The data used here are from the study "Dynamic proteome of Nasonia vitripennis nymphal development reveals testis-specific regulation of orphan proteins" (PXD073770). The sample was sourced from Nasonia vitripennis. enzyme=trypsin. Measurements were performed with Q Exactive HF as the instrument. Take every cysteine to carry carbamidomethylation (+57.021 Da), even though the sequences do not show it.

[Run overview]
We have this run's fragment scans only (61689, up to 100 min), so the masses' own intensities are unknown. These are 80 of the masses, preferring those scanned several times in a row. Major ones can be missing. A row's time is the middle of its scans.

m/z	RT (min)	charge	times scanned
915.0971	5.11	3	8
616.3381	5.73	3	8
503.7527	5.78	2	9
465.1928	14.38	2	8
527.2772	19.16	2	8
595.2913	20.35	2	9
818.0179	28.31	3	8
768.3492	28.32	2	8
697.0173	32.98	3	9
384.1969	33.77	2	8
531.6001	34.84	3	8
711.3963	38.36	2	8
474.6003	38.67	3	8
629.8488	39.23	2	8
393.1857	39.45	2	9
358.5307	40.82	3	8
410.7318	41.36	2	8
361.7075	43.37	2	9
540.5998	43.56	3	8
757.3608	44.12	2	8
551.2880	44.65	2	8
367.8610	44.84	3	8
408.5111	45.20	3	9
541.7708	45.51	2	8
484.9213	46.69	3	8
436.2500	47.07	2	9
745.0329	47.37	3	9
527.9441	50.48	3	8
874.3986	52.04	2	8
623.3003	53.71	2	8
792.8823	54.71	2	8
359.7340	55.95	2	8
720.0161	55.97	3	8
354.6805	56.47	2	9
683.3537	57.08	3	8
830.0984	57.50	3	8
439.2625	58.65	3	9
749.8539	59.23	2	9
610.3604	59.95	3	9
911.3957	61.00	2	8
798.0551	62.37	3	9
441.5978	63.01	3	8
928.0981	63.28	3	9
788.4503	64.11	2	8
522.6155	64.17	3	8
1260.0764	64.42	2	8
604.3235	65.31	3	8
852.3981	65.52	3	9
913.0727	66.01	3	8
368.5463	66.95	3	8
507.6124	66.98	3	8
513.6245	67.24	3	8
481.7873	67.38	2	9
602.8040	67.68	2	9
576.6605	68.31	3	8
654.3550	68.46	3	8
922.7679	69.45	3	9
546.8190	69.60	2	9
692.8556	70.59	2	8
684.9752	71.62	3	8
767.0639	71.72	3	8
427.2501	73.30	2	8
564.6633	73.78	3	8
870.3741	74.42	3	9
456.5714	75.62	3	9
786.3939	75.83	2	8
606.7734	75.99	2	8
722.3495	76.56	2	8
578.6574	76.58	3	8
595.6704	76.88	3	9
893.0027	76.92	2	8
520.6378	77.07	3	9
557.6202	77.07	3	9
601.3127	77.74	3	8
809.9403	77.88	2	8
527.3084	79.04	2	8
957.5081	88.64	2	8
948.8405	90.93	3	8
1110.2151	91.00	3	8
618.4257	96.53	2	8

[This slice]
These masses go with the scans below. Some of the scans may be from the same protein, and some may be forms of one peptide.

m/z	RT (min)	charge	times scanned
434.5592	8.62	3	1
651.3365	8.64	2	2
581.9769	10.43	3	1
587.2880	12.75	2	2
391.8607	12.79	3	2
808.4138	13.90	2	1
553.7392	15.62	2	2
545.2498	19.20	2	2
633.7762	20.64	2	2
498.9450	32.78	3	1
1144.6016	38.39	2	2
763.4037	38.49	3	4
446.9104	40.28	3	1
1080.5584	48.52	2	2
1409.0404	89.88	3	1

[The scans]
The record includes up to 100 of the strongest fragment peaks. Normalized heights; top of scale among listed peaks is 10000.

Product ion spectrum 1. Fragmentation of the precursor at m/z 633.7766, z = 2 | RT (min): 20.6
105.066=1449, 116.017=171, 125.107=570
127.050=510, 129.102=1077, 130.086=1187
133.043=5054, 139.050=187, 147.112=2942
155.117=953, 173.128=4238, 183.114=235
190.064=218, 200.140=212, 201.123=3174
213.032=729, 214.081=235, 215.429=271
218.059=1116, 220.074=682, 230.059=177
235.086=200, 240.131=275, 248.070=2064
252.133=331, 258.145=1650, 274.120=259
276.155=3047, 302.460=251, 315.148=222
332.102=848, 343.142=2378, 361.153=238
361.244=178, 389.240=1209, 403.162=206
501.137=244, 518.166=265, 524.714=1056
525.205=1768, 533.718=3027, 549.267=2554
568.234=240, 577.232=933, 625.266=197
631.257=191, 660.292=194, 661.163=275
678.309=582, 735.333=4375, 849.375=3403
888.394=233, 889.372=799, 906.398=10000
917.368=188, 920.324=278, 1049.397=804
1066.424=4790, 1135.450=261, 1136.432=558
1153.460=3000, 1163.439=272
Assignment: LSCGNGECIEK [confident, 99%]
Source protein: Chitin-binding type-2 domain-containing protein (100122740, A0A7M7HDI1)
Explained peaks:
ion	m/z
y1-18	129.10
y1-17	130.09
immonium C(cam)	133.04
y1	147.11
a2	173.13
b2-18	183.11
CG-28 internal	190.06
b2	201.12
CG internal	218.06
SC-28 internal	220.07
SC-18 internal	230.06
SC internal	248.07
y2-18	258.15
CI internal	274.12
y2	276.16
CGN internal	332.10
b3-18	343.14
b3	361.15
y3	389.24
ECI internal	403.16
y9-18^2+	524.71
y9-17^2+	525.21
y9^2+	533.72
y4	549.27
y10-18^2+	568.23
y10^2+	577.23
prec-17^2+	625.27
y5	678.31
y6	735.33
y7	849.38
y8-18	888.39
y8-17	889.37
y8	906.40
y9-17	1049.40
y9	1066.42
y10-18	1135.45
y10-17	1136.43
y10	1153.46

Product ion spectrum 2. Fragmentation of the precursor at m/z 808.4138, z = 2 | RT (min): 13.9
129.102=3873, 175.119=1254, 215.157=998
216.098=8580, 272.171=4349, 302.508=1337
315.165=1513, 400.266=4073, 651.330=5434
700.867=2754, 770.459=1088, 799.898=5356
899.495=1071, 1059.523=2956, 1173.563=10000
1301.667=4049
Assignment: TNVKNCEQLEKPR [confident, 99%]
Source protein: Chitin-binding type-2 domain-containing protein (100122740, A0A7M7HDI1)
Explained peaks:
ion	m/z
y1	175.12
b2	216.10
y2	272.17
b3	315.17
y3	400.27
y10^2+	651.33
y11^2+	700.87
y6	770.46
prec-17^2+	799.90
y7	899.50
y8	1059.52
y9	1173.56
y10	1301.67

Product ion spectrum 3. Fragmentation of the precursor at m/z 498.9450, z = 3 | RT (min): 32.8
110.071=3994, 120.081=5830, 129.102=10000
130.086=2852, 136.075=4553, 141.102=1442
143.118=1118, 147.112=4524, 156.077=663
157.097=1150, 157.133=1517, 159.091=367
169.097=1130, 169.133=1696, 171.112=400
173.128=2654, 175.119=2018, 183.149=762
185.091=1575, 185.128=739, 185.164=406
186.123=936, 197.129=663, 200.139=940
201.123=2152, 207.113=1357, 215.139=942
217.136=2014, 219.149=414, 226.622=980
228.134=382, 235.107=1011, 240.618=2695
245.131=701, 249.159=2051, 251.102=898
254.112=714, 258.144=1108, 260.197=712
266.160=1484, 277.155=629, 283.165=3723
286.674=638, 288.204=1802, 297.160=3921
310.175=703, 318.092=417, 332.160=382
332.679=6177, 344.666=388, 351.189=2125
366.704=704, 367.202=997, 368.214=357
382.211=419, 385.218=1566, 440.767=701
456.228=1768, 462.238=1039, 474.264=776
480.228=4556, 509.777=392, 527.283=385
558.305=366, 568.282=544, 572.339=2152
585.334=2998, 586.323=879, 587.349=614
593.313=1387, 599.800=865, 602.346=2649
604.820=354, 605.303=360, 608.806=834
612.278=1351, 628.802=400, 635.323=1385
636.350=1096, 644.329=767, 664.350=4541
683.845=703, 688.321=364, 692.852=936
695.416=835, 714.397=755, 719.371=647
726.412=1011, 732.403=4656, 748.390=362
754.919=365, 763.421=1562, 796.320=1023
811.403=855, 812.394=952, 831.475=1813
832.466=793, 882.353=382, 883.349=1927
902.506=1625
Assignment: RGHEIAVFSLTHK [confident, 99%]
Source protein: Chitin-binding type-2 domain-containing protein (100122740, A0A7M7HDI1)
Explained peaks:
ion	m/z
immonium H	110.07
immonium F	120.08
y1-18	129.10
y1-17	130.09
y1	147.11
b4^2+	240.62
y2-18	266.16
b5^2+	297.16
b6^2+	332.68
b3	351.19
y6^2+	366.70
b7^2+	382.21
y3	385.22
b4	480.23
y5	585.33
b5	593.31
b6	664.35
y6-18	714.40
y6	732.40
b7	763.42
y7	831.48
y8	902.51

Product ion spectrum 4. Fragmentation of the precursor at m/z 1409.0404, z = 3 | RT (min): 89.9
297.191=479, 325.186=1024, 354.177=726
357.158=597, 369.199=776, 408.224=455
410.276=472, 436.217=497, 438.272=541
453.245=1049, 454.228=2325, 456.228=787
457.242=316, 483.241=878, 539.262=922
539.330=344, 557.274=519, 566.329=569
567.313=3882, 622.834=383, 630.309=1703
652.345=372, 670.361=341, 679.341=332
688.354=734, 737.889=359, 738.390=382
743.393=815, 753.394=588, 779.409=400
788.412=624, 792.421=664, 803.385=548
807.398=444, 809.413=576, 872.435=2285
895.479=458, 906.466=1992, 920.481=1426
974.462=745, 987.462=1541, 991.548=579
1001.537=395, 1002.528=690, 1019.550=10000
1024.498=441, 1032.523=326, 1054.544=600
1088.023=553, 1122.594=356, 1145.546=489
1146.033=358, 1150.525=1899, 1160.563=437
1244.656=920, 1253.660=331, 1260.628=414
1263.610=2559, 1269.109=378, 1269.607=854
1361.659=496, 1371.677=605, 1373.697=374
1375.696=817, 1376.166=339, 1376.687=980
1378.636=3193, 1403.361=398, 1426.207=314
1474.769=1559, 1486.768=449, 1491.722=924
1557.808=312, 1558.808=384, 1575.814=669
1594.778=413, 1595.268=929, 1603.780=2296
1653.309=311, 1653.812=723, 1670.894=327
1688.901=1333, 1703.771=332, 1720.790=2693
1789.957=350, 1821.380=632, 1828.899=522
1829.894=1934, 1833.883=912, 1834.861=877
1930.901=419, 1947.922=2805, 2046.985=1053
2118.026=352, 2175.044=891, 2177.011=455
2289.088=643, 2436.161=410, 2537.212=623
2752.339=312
Assignment: IPGGLEPQQVPQMVTITFNGAVNIDNIDLYDEIFNGHR [tentative, 50%]; alternatively PIGGLEPQQVPQMVTITFNGAVNIDNIDLYDEIFNGHR [tentative, 50%]
The peaks leave doubt about the order of one residue pair.
Source protein: Chitin-binding type-2 domain-containing protein (100122740, A0A7M7HDI1), if the peptide is right
Explained peaks, assuming the first:
ion	m/z
a4	297.19
b4	325.19
PQQ internal	354.18
PQM internal	357.16
y3	369.20
a5	410.28
b5	438.27
PQQV internal	453.25
PGGLE internal	454.23
VPQM internal	456.23
y4	483.24
PQMVT internal	557.27
b6	567.31
y5	630.31
PQMVTI internal	670.36
y6	743.39
b8	792.42
y13^2+	803.39
y7	872.44
b9	920.48
y16^2+	974.46
y8	987.46
b10-18	1001.54
b10-17	1002.53
b10	1019.55
y19^2+	1088.02
y9	1150.53
b12	1244.66
y10	1263.61
y22^2+	1269.11
y22^2+ iso1	1269.61
b13	1375.70
y24^2+	1376.17
y11	1378.64
prec-17^3+	1403.36
b14	1474.77
y12	1491.72
b15-18	1557.81
b15-18 iso1	1558.81
b15	1575.81
y28-18^2+	1594.78
y28-17^2+	1595.27
y28^2+	1603.78
y29^2+	1653.31
y29^2+ iso1	1653.81
b16-18	1670.89
b16	1688.90
y14-17	1703.77
y14	1720.79
b17	1789.96
y32-17^2+	1821.38
y32^2+	1829.89
y15	1833.88
y16-17	1930.90
y16	1947.92
y17	2046.99
y18	2118.03
y19	2175.04
y20	2289.09
y21	2436.16
y22	2537.21

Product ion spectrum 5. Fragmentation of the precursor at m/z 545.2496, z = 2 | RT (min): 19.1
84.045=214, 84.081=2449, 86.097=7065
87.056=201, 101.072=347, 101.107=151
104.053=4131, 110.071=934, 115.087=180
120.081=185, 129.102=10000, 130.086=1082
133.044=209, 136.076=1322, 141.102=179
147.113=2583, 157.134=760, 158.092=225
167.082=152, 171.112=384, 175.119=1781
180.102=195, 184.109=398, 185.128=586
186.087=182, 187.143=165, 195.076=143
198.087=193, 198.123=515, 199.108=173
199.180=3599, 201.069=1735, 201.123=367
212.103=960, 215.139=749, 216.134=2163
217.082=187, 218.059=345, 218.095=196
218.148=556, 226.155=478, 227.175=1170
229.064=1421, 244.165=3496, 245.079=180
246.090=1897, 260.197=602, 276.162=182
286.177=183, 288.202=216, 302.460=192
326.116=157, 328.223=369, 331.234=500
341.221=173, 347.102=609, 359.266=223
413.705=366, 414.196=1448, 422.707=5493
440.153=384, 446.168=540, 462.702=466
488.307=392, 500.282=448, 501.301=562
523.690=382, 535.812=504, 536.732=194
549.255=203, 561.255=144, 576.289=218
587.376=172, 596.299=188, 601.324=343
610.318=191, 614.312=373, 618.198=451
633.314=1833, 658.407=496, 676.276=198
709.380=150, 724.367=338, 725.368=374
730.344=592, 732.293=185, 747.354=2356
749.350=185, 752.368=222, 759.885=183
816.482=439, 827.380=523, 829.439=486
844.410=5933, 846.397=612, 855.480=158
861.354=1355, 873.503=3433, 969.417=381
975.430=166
Assignment: MNPNGCQIR [confident, 99%]
Source protein: Chitin-binding type-2 domain-containing protein (100122740, A0A7M7HDI1)
Explained peaks:
ion	m/z
immonium Q-17	84.05
immonium L/I	86.10
immonium N	87.06
immonium Q	101.07
immonium M	104.05
immonium C(cam)	133.04
y1-17	158.09
y1	175.12
a2	218.10
b2-17	229.06
b2	246.09
y2	288.20
b3-17	326.12
y7-17^2+	414.20
y7^2+	422.71
b4-17	440.15
prec-17^2+	536.73
y4	576.29
y5	633.31
y6	747.35
y7-17	827.38
y7	844.41
Likely interfering peptide: SKGGTAVEVIK (2+), giving y1 147.11, b2 216.13, y2 260.20, y3 359.27, y4 488.31, y5 587.38, y6 658.41, y8 816.48, b9 829.44, y9 873.50

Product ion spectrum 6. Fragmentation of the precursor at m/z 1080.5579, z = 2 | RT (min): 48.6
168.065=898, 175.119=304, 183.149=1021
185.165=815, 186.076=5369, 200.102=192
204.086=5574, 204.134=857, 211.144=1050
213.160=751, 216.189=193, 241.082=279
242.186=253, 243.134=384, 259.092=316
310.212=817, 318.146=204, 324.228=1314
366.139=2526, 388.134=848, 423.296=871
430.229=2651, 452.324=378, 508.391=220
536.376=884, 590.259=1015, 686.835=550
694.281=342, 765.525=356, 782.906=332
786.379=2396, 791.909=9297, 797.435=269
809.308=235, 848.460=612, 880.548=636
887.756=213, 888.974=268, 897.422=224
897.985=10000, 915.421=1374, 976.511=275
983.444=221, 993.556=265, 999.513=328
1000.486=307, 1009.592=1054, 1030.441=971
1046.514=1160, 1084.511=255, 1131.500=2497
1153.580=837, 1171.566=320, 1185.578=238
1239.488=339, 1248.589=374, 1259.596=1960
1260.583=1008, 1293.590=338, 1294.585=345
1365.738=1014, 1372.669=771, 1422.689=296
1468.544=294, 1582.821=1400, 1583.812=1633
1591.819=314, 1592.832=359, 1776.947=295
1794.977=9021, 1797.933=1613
Assignment: VLPILKT[Glycan:O-HexNAc1Hex1]DEPVCPEGK [fairly confident, 90%]
Source protein: Chitin-binding type-2 domain-containing protein (100122740, A0A7M7HDI1)
Explained peaks:
ion	m/z
ox HexNAc-2H2O	168.07
LP-28 internal	183.15
a2	185.17
ox HexNAc-H2O	186.08
ox HexNAc	204.09
y2	204.13
LP internal	211.14
b2	213.16
LK internal	242.19
b3	310.21
LPI internal	324.23
ox HexHexNAc	366.14
b4	423.30
y4	430.23
PILK internal	452.32
b5	536.38
y5	590.26
y12^2+	686.84
b7	765.53
y14-18^2+	782.91
y7	786.38
y14^2+	791.91
y15^2+	848.46
b8	880.55
y8-18	897.42
Y0^2+	897.99
y8	915.42
Y1^2+	999.51
b9	1009.59
y9	1030.44
y10	1131.50
y11	1259.60
b12	1365.74
y12	1372.67
y14	1582.82
y14 iso1	1583.81
b14	1591.82
b14 iso1	1592.83
Y0	1794.98

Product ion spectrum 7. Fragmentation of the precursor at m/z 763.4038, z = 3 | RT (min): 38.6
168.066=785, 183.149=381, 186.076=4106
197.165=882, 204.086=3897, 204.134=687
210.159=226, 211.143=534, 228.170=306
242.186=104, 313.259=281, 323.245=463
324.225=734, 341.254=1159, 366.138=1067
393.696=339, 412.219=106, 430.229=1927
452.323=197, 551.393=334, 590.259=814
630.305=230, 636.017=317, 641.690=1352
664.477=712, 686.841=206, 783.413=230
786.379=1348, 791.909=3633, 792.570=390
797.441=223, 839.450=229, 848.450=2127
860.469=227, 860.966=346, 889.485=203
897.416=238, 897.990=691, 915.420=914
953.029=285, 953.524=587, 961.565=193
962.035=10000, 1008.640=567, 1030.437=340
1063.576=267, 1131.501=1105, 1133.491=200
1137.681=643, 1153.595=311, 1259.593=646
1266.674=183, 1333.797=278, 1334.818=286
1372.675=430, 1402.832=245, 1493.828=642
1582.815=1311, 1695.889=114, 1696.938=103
Assignment: KVLPILKT[Glycan:O-HexNAc1Hex1]DEPVCPEGK [fairly confident, 90%]
Source protein: Chitin-binding type-2 domain-containing protein (100122740, A0A7M7HDI1)
Explained peaks:
ion	m/z
ox HexNAc-2H2O	168.07
ox HexNAc-H2O	186.08
ox HexNAc	204.09
y2	204.13
b2-18	210.16
b2-17	211.14
b2	228.17
LK internal	242.19
a3	313.26
b3-18	323.25
b3-17	324.23
b3	341.25
ox HexHexNAc	366.14
y7^2+	393.70
y4-18	412.22
y4	430.23
PILK internal	452.32
b5	551.39
y5	590.26
y11^2+	630.31
Y0^3+	641.69
b6	664.48
y12^2+	686.84
y7	786.38
y14^2+	791.91
b7	792.57
y15-18^2+	839.45
y15^2+	848.45
b15^2+	860.47
b15^2+ iso1	860.97
y8-18	897.42
y16^2+	897.99
y8	915.42
Y0^2+	962.04
b9	1008.64
y9	1030.44
Y1^2+	1063.58
y10	1131.50
b10	1137.68
y11	1259.59
b12	1333.80
y12	1372.68
b13	1493.83
y14	1582.82
y15	1695.89

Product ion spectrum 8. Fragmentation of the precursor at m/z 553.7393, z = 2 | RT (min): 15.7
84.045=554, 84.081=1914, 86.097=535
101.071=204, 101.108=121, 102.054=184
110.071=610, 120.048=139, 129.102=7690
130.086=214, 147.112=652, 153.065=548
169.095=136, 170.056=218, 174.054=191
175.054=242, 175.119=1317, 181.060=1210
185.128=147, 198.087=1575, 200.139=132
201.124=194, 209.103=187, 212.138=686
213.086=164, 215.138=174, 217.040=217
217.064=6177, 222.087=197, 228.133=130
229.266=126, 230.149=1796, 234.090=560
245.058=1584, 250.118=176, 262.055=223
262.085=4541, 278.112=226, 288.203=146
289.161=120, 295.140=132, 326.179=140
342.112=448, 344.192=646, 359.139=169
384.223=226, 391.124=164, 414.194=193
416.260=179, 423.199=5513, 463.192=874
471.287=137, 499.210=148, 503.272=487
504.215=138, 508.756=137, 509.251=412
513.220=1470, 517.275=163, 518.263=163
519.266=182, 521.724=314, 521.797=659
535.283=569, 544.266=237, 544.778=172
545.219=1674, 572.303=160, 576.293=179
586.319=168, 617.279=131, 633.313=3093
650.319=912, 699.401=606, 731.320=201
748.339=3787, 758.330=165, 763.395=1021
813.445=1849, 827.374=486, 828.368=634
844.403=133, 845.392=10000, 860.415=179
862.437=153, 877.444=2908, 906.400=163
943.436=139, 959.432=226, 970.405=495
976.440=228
Relative to scan 5, the neutral mass is about 16.98 Da heavier. Recurring here: scan 5's y1, y2, y4 and y5.
Assignment: M[Oxidation]NPN[Deamidated]GCQIR [confident, 99%]
Source protein: Chitin-binding type-2 domain-containing protein (100122740, A0A7M7HDI1)
Explained peaks:
ion	m/z
immonium Q-17	84.05
immonium L/I	86.10
immonium Q	101.07
a1	120.05
y1	175.12
b2-64	198.09
PN[Deamidated] internal	213.09
a2	234.09
b2-17	245.06
b2	262.09
y2	288.20
b3-64	295.14
b3-17	342.11
b3	359.14
y3	416.26
y7^2+	423.20
y4	576.29
y5	633.31
y6	748.34
y7-17	828.37
y7	845.39
y8	959.43

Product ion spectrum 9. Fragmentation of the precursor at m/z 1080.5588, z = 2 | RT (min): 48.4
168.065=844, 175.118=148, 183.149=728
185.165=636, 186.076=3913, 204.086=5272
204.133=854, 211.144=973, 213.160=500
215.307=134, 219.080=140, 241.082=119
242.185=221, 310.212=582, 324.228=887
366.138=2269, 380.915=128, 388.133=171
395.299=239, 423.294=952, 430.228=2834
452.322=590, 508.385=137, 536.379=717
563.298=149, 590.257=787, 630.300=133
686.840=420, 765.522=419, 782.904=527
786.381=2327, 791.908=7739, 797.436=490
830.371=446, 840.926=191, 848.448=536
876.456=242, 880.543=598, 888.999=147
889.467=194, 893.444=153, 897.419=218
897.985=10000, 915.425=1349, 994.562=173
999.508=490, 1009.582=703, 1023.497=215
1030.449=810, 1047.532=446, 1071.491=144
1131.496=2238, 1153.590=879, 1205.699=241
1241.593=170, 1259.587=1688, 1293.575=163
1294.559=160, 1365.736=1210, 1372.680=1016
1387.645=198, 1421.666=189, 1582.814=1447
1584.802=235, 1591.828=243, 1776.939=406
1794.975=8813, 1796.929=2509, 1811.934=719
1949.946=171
Assignment: VLPILKT[Glycan:O-HexNAc1Hex1]DEPVCPEGK [fairly confident, 90%]
Source protein: Chitin-binding type-2 domain-containing protein (100122740, A0A7M7HDI1)
Explained peaks:
ion	m/z
ox HexNAc-2H2O	168.07
LP-28 internal	183.15
a2	185.17
ox HexNAc-H2O	186.08
ox HexNAc	204.09
y2	204.13
LP internal	211.14
b2	213.16
LK internal	242.19
b3	310.21
LPI internal	324.23
ox HexHexNAc	366.14
a4	395.30
b4	423.29
y4	430.23
PILK internal	452.32
a5	508.39
b5	536.38
y5	590.26
y11^2+	630.30
y12^2+	686.84
b7	765.52
y14-18^2+	782.90
y7	786.38
y14^2+	791.91
y15^2+	848.45
b8	880.54
y8-18	897.42
Y0^2+	897.99
y8	915.43
Y1^2+	999.51
b9	1009.58
y9	1030.45
y10	1131.50
b11	1205.70
y11-18	1241.59
y11	1259.59
b12	1365.74
y12	1372.68
y14	1582.81
b14	1591.83
Y0	1794.98

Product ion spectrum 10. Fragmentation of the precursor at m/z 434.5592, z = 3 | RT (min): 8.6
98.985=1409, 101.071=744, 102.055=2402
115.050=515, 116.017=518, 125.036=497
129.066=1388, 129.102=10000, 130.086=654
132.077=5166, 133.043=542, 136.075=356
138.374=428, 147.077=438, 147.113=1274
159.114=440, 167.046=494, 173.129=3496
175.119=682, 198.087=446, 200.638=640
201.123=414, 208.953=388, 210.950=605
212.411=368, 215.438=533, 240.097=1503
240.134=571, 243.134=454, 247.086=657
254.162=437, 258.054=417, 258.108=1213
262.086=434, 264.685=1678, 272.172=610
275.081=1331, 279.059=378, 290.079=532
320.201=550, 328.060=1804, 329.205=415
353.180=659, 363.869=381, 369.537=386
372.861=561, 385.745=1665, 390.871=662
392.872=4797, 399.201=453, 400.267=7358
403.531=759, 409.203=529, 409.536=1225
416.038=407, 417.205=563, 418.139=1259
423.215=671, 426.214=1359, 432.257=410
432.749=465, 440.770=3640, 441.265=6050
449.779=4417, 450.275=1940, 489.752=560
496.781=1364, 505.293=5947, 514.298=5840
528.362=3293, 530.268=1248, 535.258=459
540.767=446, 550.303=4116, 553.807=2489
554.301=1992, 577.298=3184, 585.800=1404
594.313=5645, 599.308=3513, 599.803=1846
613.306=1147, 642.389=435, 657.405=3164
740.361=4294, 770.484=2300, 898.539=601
Assignment: NCEQLEKPRK [confident, 99%]
Source protein: Chitin-binding type-2 domain-containing protein (100122740, A0A7M7HDI1)
Explained peaks:
ion	m/z
immonium Q	101.07
immonium E	102.06
y1-18	129.10
y1-17	130.09
immonium C(cam)	133.04
y1	147.11
y3^2+	200.64
EQ-18 internal	240.10
LE internal	243.13
a2	247.09
PR internal	254.16
b2-17	258.05
EQ internal	258.11
CE-28 internal	262.09
y4^2+	264.69
b2	275.08
CE internal	290.08
y5-18^2+	320.20
y5^2+	329.21
y6^2+	385.75
y3	400.27
CEQ internal	418.14
y7-18^2+	440.77
y7-17^2+	441.27
y7^2+	449.78
y8-18^2+	505.29
y8^2+	514.30
y4	528.36
y9-17^2+	585.80
y9^2+	594.31
y5	657.41
y6	770.48
y7	898.54

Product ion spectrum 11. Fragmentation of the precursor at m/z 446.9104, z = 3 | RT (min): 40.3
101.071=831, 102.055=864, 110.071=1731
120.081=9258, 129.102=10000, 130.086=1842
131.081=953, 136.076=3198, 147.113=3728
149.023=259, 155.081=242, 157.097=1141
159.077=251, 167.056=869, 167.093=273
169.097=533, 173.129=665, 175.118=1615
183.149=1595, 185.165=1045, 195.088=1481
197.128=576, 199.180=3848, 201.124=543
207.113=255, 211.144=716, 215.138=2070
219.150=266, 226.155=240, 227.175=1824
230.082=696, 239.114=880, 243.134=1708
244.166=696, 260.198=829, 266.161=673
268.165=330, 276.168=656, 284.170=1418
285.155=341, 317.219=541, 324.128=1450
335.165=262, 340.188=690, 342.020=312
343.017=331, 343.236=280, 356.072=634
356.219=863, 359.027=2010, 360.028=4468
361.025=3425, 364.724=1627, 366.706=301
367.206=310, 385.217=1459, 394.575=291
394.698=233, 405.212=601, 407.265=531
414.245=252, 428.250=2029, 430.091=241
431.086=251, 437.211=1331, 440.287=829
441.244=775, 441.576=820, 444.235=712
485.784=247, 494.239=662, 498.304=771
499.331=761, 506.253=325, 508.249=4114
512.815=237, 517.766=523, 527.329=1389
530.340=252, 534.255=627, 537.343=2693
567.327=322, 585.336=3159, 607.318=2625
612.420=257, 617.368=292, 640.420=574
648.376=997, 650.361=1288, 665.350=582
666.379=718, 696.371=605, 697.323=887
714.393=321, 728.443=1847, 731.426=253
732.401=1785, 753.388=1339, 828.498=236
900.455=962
Relative to scan 3, this peptide measures about 156.10 Da lighter. Recurring here: that scan's y1, y3, y5, y6 and y6^2+. Shifted by that mass: that scan's b3 to 195.09 (b2 here), b4 to 324.13 (b3 here), b5 to 437.21 (b4 here), b6 to 508.25 (b5 here), b7 to 607.32 (b6 here).
Assignment: GHEIAVFSLTHK [confident, 99%]
Source protein: Chitin-binding type-2 domain-containing protein (100122740, A0A7M7HDI1)
Explained peaks:
ion	m/z
immonium E	102.06
immonium H	110.07
immonium F	120.08
y1-18	129.10
y1-17	130.09
y1	147.11
a2	167.09
b2	195.09
y2-18	266.16
y2	284.17
b3	324.13
y6^2+	366.71
y3-18	367.21
y3	385.22
AVFS internal	405.21
b4	437.21
y4	498.30
b5	508.25
y5-18	567.33
y5	585.34
b6	607.32
y6-18	714.39
y6	732.40

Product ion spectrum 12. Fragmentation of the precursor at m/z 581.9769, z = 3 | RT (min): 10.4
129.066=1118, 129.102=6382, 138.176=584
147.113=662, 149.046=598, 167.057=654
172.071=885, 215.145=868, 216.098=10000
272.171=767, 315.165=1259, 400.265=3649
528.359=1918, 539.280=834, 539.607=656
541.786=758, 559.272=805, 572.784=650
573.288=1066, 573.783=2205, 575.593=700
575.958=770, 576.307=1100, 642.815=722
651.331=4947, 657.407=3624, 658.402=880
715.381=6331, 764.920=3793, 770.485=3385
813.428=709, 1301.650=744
Compared with scan 2, the neutral mass is about 128.10 Da heavier. Recurring here: that scan's b2 and b3. Shifted by that mass, divided by the ion's charge: that scan's y2 to 400.27 (y3 here), y3 to 528.36 (y4 here), y9 to 1301.65 (y10 here), y10^2+ to 715.38 (y11^2+ here), y11^2+ to 764.92 (y12^2+ here).
Assignment: TNVKNCEQLEKPRK [confident, 99%]
Source protein: Chitin-binding type-2 domain-containing protein (100122740, A0A7M7HDI1)
Explained peaks:
ion	m/z
y1-18	129.10
y1	147.11
b2	216.10
b3	315.17
y3	400.27
y4	528.36
prec-17^3+	576.31
y10-17^2+	642.82
y10^2+	651.33
y5	657.41
y11^2+	715.38
y12^2+	764.92
y6	770.49
y13-17^2+	813.43
y10	1301.65

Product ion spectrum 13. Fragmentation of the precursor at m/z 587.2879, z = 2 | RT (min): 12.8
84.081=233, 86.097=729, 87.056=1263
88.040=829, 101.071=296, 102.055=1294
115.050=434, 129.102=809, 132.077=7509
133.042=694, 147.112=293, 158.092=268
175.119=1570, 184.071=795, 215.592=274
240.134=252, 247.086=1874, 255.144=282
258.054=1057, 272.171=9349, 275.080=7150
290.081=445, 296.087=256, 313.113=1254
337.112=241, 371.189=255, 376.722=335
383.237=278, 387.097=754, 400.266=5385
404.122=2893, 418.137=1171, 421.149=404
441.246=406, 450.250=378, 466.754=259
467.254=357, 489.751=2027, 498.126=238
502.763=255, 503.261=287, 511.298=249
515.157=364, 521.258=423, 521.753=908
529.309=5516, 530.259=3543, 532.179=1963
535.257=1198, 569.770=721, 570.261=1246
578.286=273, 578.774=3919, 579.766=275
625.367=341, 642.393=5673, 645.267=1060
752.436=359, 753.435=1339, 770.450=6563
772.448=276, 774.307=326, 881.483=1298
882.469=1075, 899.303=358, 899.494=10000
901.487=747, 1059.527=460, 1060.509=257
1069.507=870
Relative to scan 10, the neutral mass is about 128.09 Da lighter. Shared peaks include scan 10's b2. Shifted by that mass: scan 10's y3 to 272.17 (y2 here), y4 to 400.27 (y3 here), y5 to 529.31 (y4 here), y6 to 642.39 (y5 here), y7 to 770.45 (y6 here).
Assignment: NCEQLEKPR [confident, 99%]
Source protein: Chitin-binding type-2 domain-containing protein (100122740, A0A7M7HDI1)
Explained peaks:
ion	m/z
immonium K-17	84.08
immonium L/I	86.10
a1	87.06
immonium Q	101.07
immonium E	102.06
immonium C(cam)	133.04
y1-17	158.09
y1	175.12
a2	247.09
y2-17	255.14
b2-17	258.05
y2	272.17
b2	275.08
CE internal	290.08
EQL internal	371.19
y6-18^2+	376.72
y3-17	383.24
b3-17	387.10
y3	400.27
b3	404.12
CEQ internal	418.14
y7-18^2+	441.25
y7^2+	450.25
y4-18	511.30
b4-17	515.16
y8-18^2+	521.26
y8-17^2+	521.75
y4	529.31
b4	532.18
prec-18^2+	578.29
prec-17^2+	578.77
y5-17	625.37
y5	642.39
b5	645.27
y6-18	752.44
y6	770.45
b6	774.31
y7-18	881.48
y7-17	882.47
y7	899.49
y8	1059.53

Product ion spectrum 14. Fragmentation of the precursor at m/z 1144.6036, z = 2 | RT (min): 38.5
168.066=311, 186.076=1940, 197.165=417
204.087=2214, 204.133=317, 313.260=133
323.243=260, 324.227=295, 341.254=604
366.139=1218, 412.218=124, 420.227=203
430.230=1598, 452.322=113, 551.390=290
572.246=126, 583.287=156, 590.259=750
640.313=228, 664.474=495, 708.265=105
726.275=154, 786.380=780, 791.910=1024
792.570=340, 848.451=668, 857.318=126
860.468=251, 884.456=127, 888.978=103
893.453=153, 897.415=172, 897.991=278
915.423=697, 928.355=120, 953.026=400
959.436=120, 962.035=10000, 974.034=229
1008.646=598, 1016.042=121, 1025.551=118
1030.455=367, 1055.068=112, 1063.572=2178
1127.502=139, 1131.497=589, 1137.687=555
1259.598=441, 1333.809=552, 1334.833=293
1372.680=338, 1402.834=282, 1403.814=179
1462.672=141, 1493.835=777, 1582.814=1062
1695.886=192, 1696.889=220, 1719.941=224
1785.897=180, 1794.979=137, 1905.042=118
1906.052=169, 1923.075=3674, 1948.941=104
Assignment: KVLPILKT[Glycan:O-HexNAc1Hex1]DEPVCPEGK [fairly confident, 90%]
Source protein: Chitin-binding type-2 domain-containing protein (100122740, A0A7M7HDI1)
Explained peaks:
ion	m/z
ox HexNAc-2H2O	168.07
ox HexNAc-H2O	186.08
ox HexNAc	204.09
y2	204.13
a3	313.26
b3-18	323.24
b3-17	324.23
b3	341.25
ox HexHexNAc	366.14
y4-18	412.22
y4	430.23
PILK internal	452.32
b5	551.39
y5-18	572.25
y5	590.26
b6	664.47
y7	786.38
y14^2+	791.91
b7	792.57
y15^2+	848.45
b15^2+	860.47
b16^2+	888.98
y8-18	897.42
y16^2+	897.99
y8	915.42
Y0^2+	962.04
b9	1008.65
y9	1030.46
Y1^2+	1063.57
y10	1131.50
b10	1137.69
y11	1259.60
b12	1333.81
y12	1372.68
b13	1493.84
y14	1582.81
y15	1695.89
y15 iso1	1696.89
b15	1719.94
y16	1794.98
Y0	1923.08

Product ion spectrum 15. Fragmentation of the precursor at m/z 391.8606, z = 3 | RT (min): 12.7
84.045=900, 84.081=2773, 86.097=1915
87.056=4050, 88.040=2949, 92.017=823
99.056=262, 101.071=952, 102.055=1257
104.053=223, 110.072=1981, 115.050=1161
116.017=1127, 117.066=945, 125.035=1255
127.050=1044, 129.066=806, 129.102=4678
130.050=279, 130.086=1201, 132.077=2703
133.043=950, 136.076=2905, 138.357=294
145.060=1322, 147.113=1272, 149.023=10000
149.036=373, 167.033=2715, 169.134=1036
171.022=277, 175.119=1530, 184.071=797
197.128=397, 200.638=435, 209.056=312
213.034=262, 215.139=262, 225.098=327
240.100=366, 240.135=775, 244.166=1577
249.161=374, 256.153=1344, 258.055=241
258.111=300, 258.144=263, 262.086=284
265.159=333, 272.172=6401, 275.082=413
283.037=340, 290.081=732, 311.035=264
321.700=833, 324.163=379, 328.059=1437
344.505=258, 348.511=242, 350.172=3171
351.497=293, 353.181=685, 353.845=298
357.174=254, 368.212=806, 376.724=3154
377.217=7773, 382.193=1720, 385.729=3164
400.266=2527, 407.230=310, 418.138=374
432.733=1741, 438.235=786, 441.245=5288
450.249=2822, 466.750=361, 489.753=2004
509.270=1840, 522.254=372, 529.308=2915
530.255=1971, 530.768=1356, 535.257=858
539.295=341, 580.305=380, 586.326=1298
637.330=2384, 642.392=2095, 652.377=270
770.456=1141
The same neutral mass as scan 13, in a different charge state and at about the same time. Shared peaks include scan 13's b2, y1, y2, y3, y4, y5, y6 and y7^2+.
Assignment: NCEQLEKPR [confident, 99%]
Source protein: Chitin-binding type-2 domain-containing protein (100122740, A0A7M7HDI1)
Explained peaks:
ion	m/z
immonium E-18	84.05
immonium K-17	84.08
immonium L/I	86.10
a1	87.06
immonium Q	101.07
immonium E	102.06
immonium C(cam)	133.04
y1	175.12
y3^2+	200.64
y4-18^2+	256.15
b2-17	258.06
y4^2+	265.16
y2	272.17
b2	275.08
y5^2+	321.70
y8^3+	353.85
y6-18^2+	376.72
y6-17^2+	377.22
y6^2+	385.73
y3	400.27
CEQ internal	418.14
y7-18^2+	441.25
y7^2+	450.25
y4	529.31
y5	642.39
y6	770.46

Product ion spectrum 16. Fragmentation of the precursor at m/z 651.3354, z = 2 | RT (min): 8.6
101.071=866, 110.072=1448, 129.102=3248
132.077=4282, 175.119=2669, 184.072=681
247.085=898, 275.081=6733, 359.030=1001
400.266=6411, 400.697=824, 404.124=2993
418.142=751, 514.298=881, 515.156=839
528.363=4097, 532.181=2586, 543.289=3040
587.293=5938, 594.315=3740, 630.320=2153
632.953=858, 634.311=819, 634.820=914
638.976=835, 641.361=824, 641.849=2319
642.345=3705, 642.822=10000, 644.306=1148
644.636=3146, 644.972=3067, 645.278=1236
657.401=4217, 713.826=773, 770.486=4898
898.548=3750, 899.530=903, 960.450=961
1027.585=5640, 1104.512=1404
The same neutral mass as scan 10, at another charge and at about the same time. The peaks in common include that scan's b2, y3, y4, y5, y6, y7, y8^2+ and y9^2+.
Assignment: NCEQLEKPRK [confident, 99%]
Source protein: Chitin-binding type-2 domain-containing protein (100122740, A0A7M7HDI1)
Explained peaks:
ion	m/z
immonium Q	101.07
y1-18	129.10
a2	247.09
b2	275.08
y3	400.27
b3	404.12
CEQ internal	418.14
y8^2+	514.30
b4-17	515.16
y4	528.36
b4	532.18
y9^2+	594.32
prec-17^2+	642.82
y5	657.40
y6	770.49
y7	898.55
y8	1027.59

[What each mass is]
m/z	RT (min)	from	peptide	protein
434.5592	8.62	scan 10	NCEQLEKPRK	Chitin-binding type-2 domain-containing protein (A0A7M7HDI1)
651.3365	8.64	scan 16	NCEQLEKPRK	Chitin-binding type-2 domain-containing protein (A0A7M7HDI1)
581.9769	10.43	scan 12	TNVKNCEQLEKPRK	Chitin-binding type-2 domain-containing protein (A0A7M7HDI1)
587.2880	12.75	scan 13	NCEQLEKPR	Chitin-binding type-2 domain-containing protein (A0A7M7HDI1)
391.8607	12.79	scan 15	NCEQLEKPR	Chitin-binding type-2 domain-containing protein (A0A7M7HDI1)
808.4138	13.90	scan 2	TNVKNCEQLEKPR	Chitin-binding type-2 domain-containing protein (A0A7M7HDI1)
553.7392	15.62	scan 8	M[Oxidation]NPN[Deamidated]GCQIR	Chitin-binding type-2 domain-containing protein (A0A7M7HDI1)
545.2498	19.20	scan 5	MNPNGCQIR	Chitin-binding type-2 domain-containing protein (A0A7M7HDI1)
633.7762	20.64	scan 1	LSCGNGECIEK	Chitin-binding type-2 domain-containing protein (A0A7M7HDI1)
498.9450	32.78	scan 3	RGHEIAVFSLTHK	Chitin-binding type-2 domain-containing protein (A0A7M7HDI1)
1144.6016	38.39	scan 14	KVLPILKT[Glycan:O-HexNAc1Hex1]DEPVCPEGK	Chitin-binding type-2 domain-containing protein (A0A7M7HDI1)
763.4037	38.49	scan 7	KVLPILKT[Glycan:O-HexNAc1Hex1]DEPVCPEGK	Chitin-binding type-2 domain-containing protein (A0A7M7HDI1)
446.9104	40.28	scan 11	GHEIAVFSLTHK	Chitin-binding type-2 domain-containing protein (A0A7M7HDI1)
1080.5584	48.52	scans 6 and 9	VLPILKT[Glycan:O-HexNAc1Hex1]DEPVCPEGK	Chitin-binding type-2 domain-containing protein (A0A7M7HDI1)
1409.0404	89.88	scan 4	IPGGLEPQQVPQMVTITFNGAVNIDNIDLYDEIFNGHR (uncertain)	Chitin-binding type-2 domain-containing protein (A0A7M7HDI1), if the peptide is right

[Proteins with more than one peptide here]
- Scans 1, 2, 3, 5, 6, 7, 8, 9, 10, 11, 12, 13, 14, 15 and 16: 10 peptides of Chitin-binding type-2 domain-containing protein (100122740, A0A7M7HDI1). These scans cover residues 95-135, 223-231 and 252-264 of its 539 residues. Scan 4 may belong here too.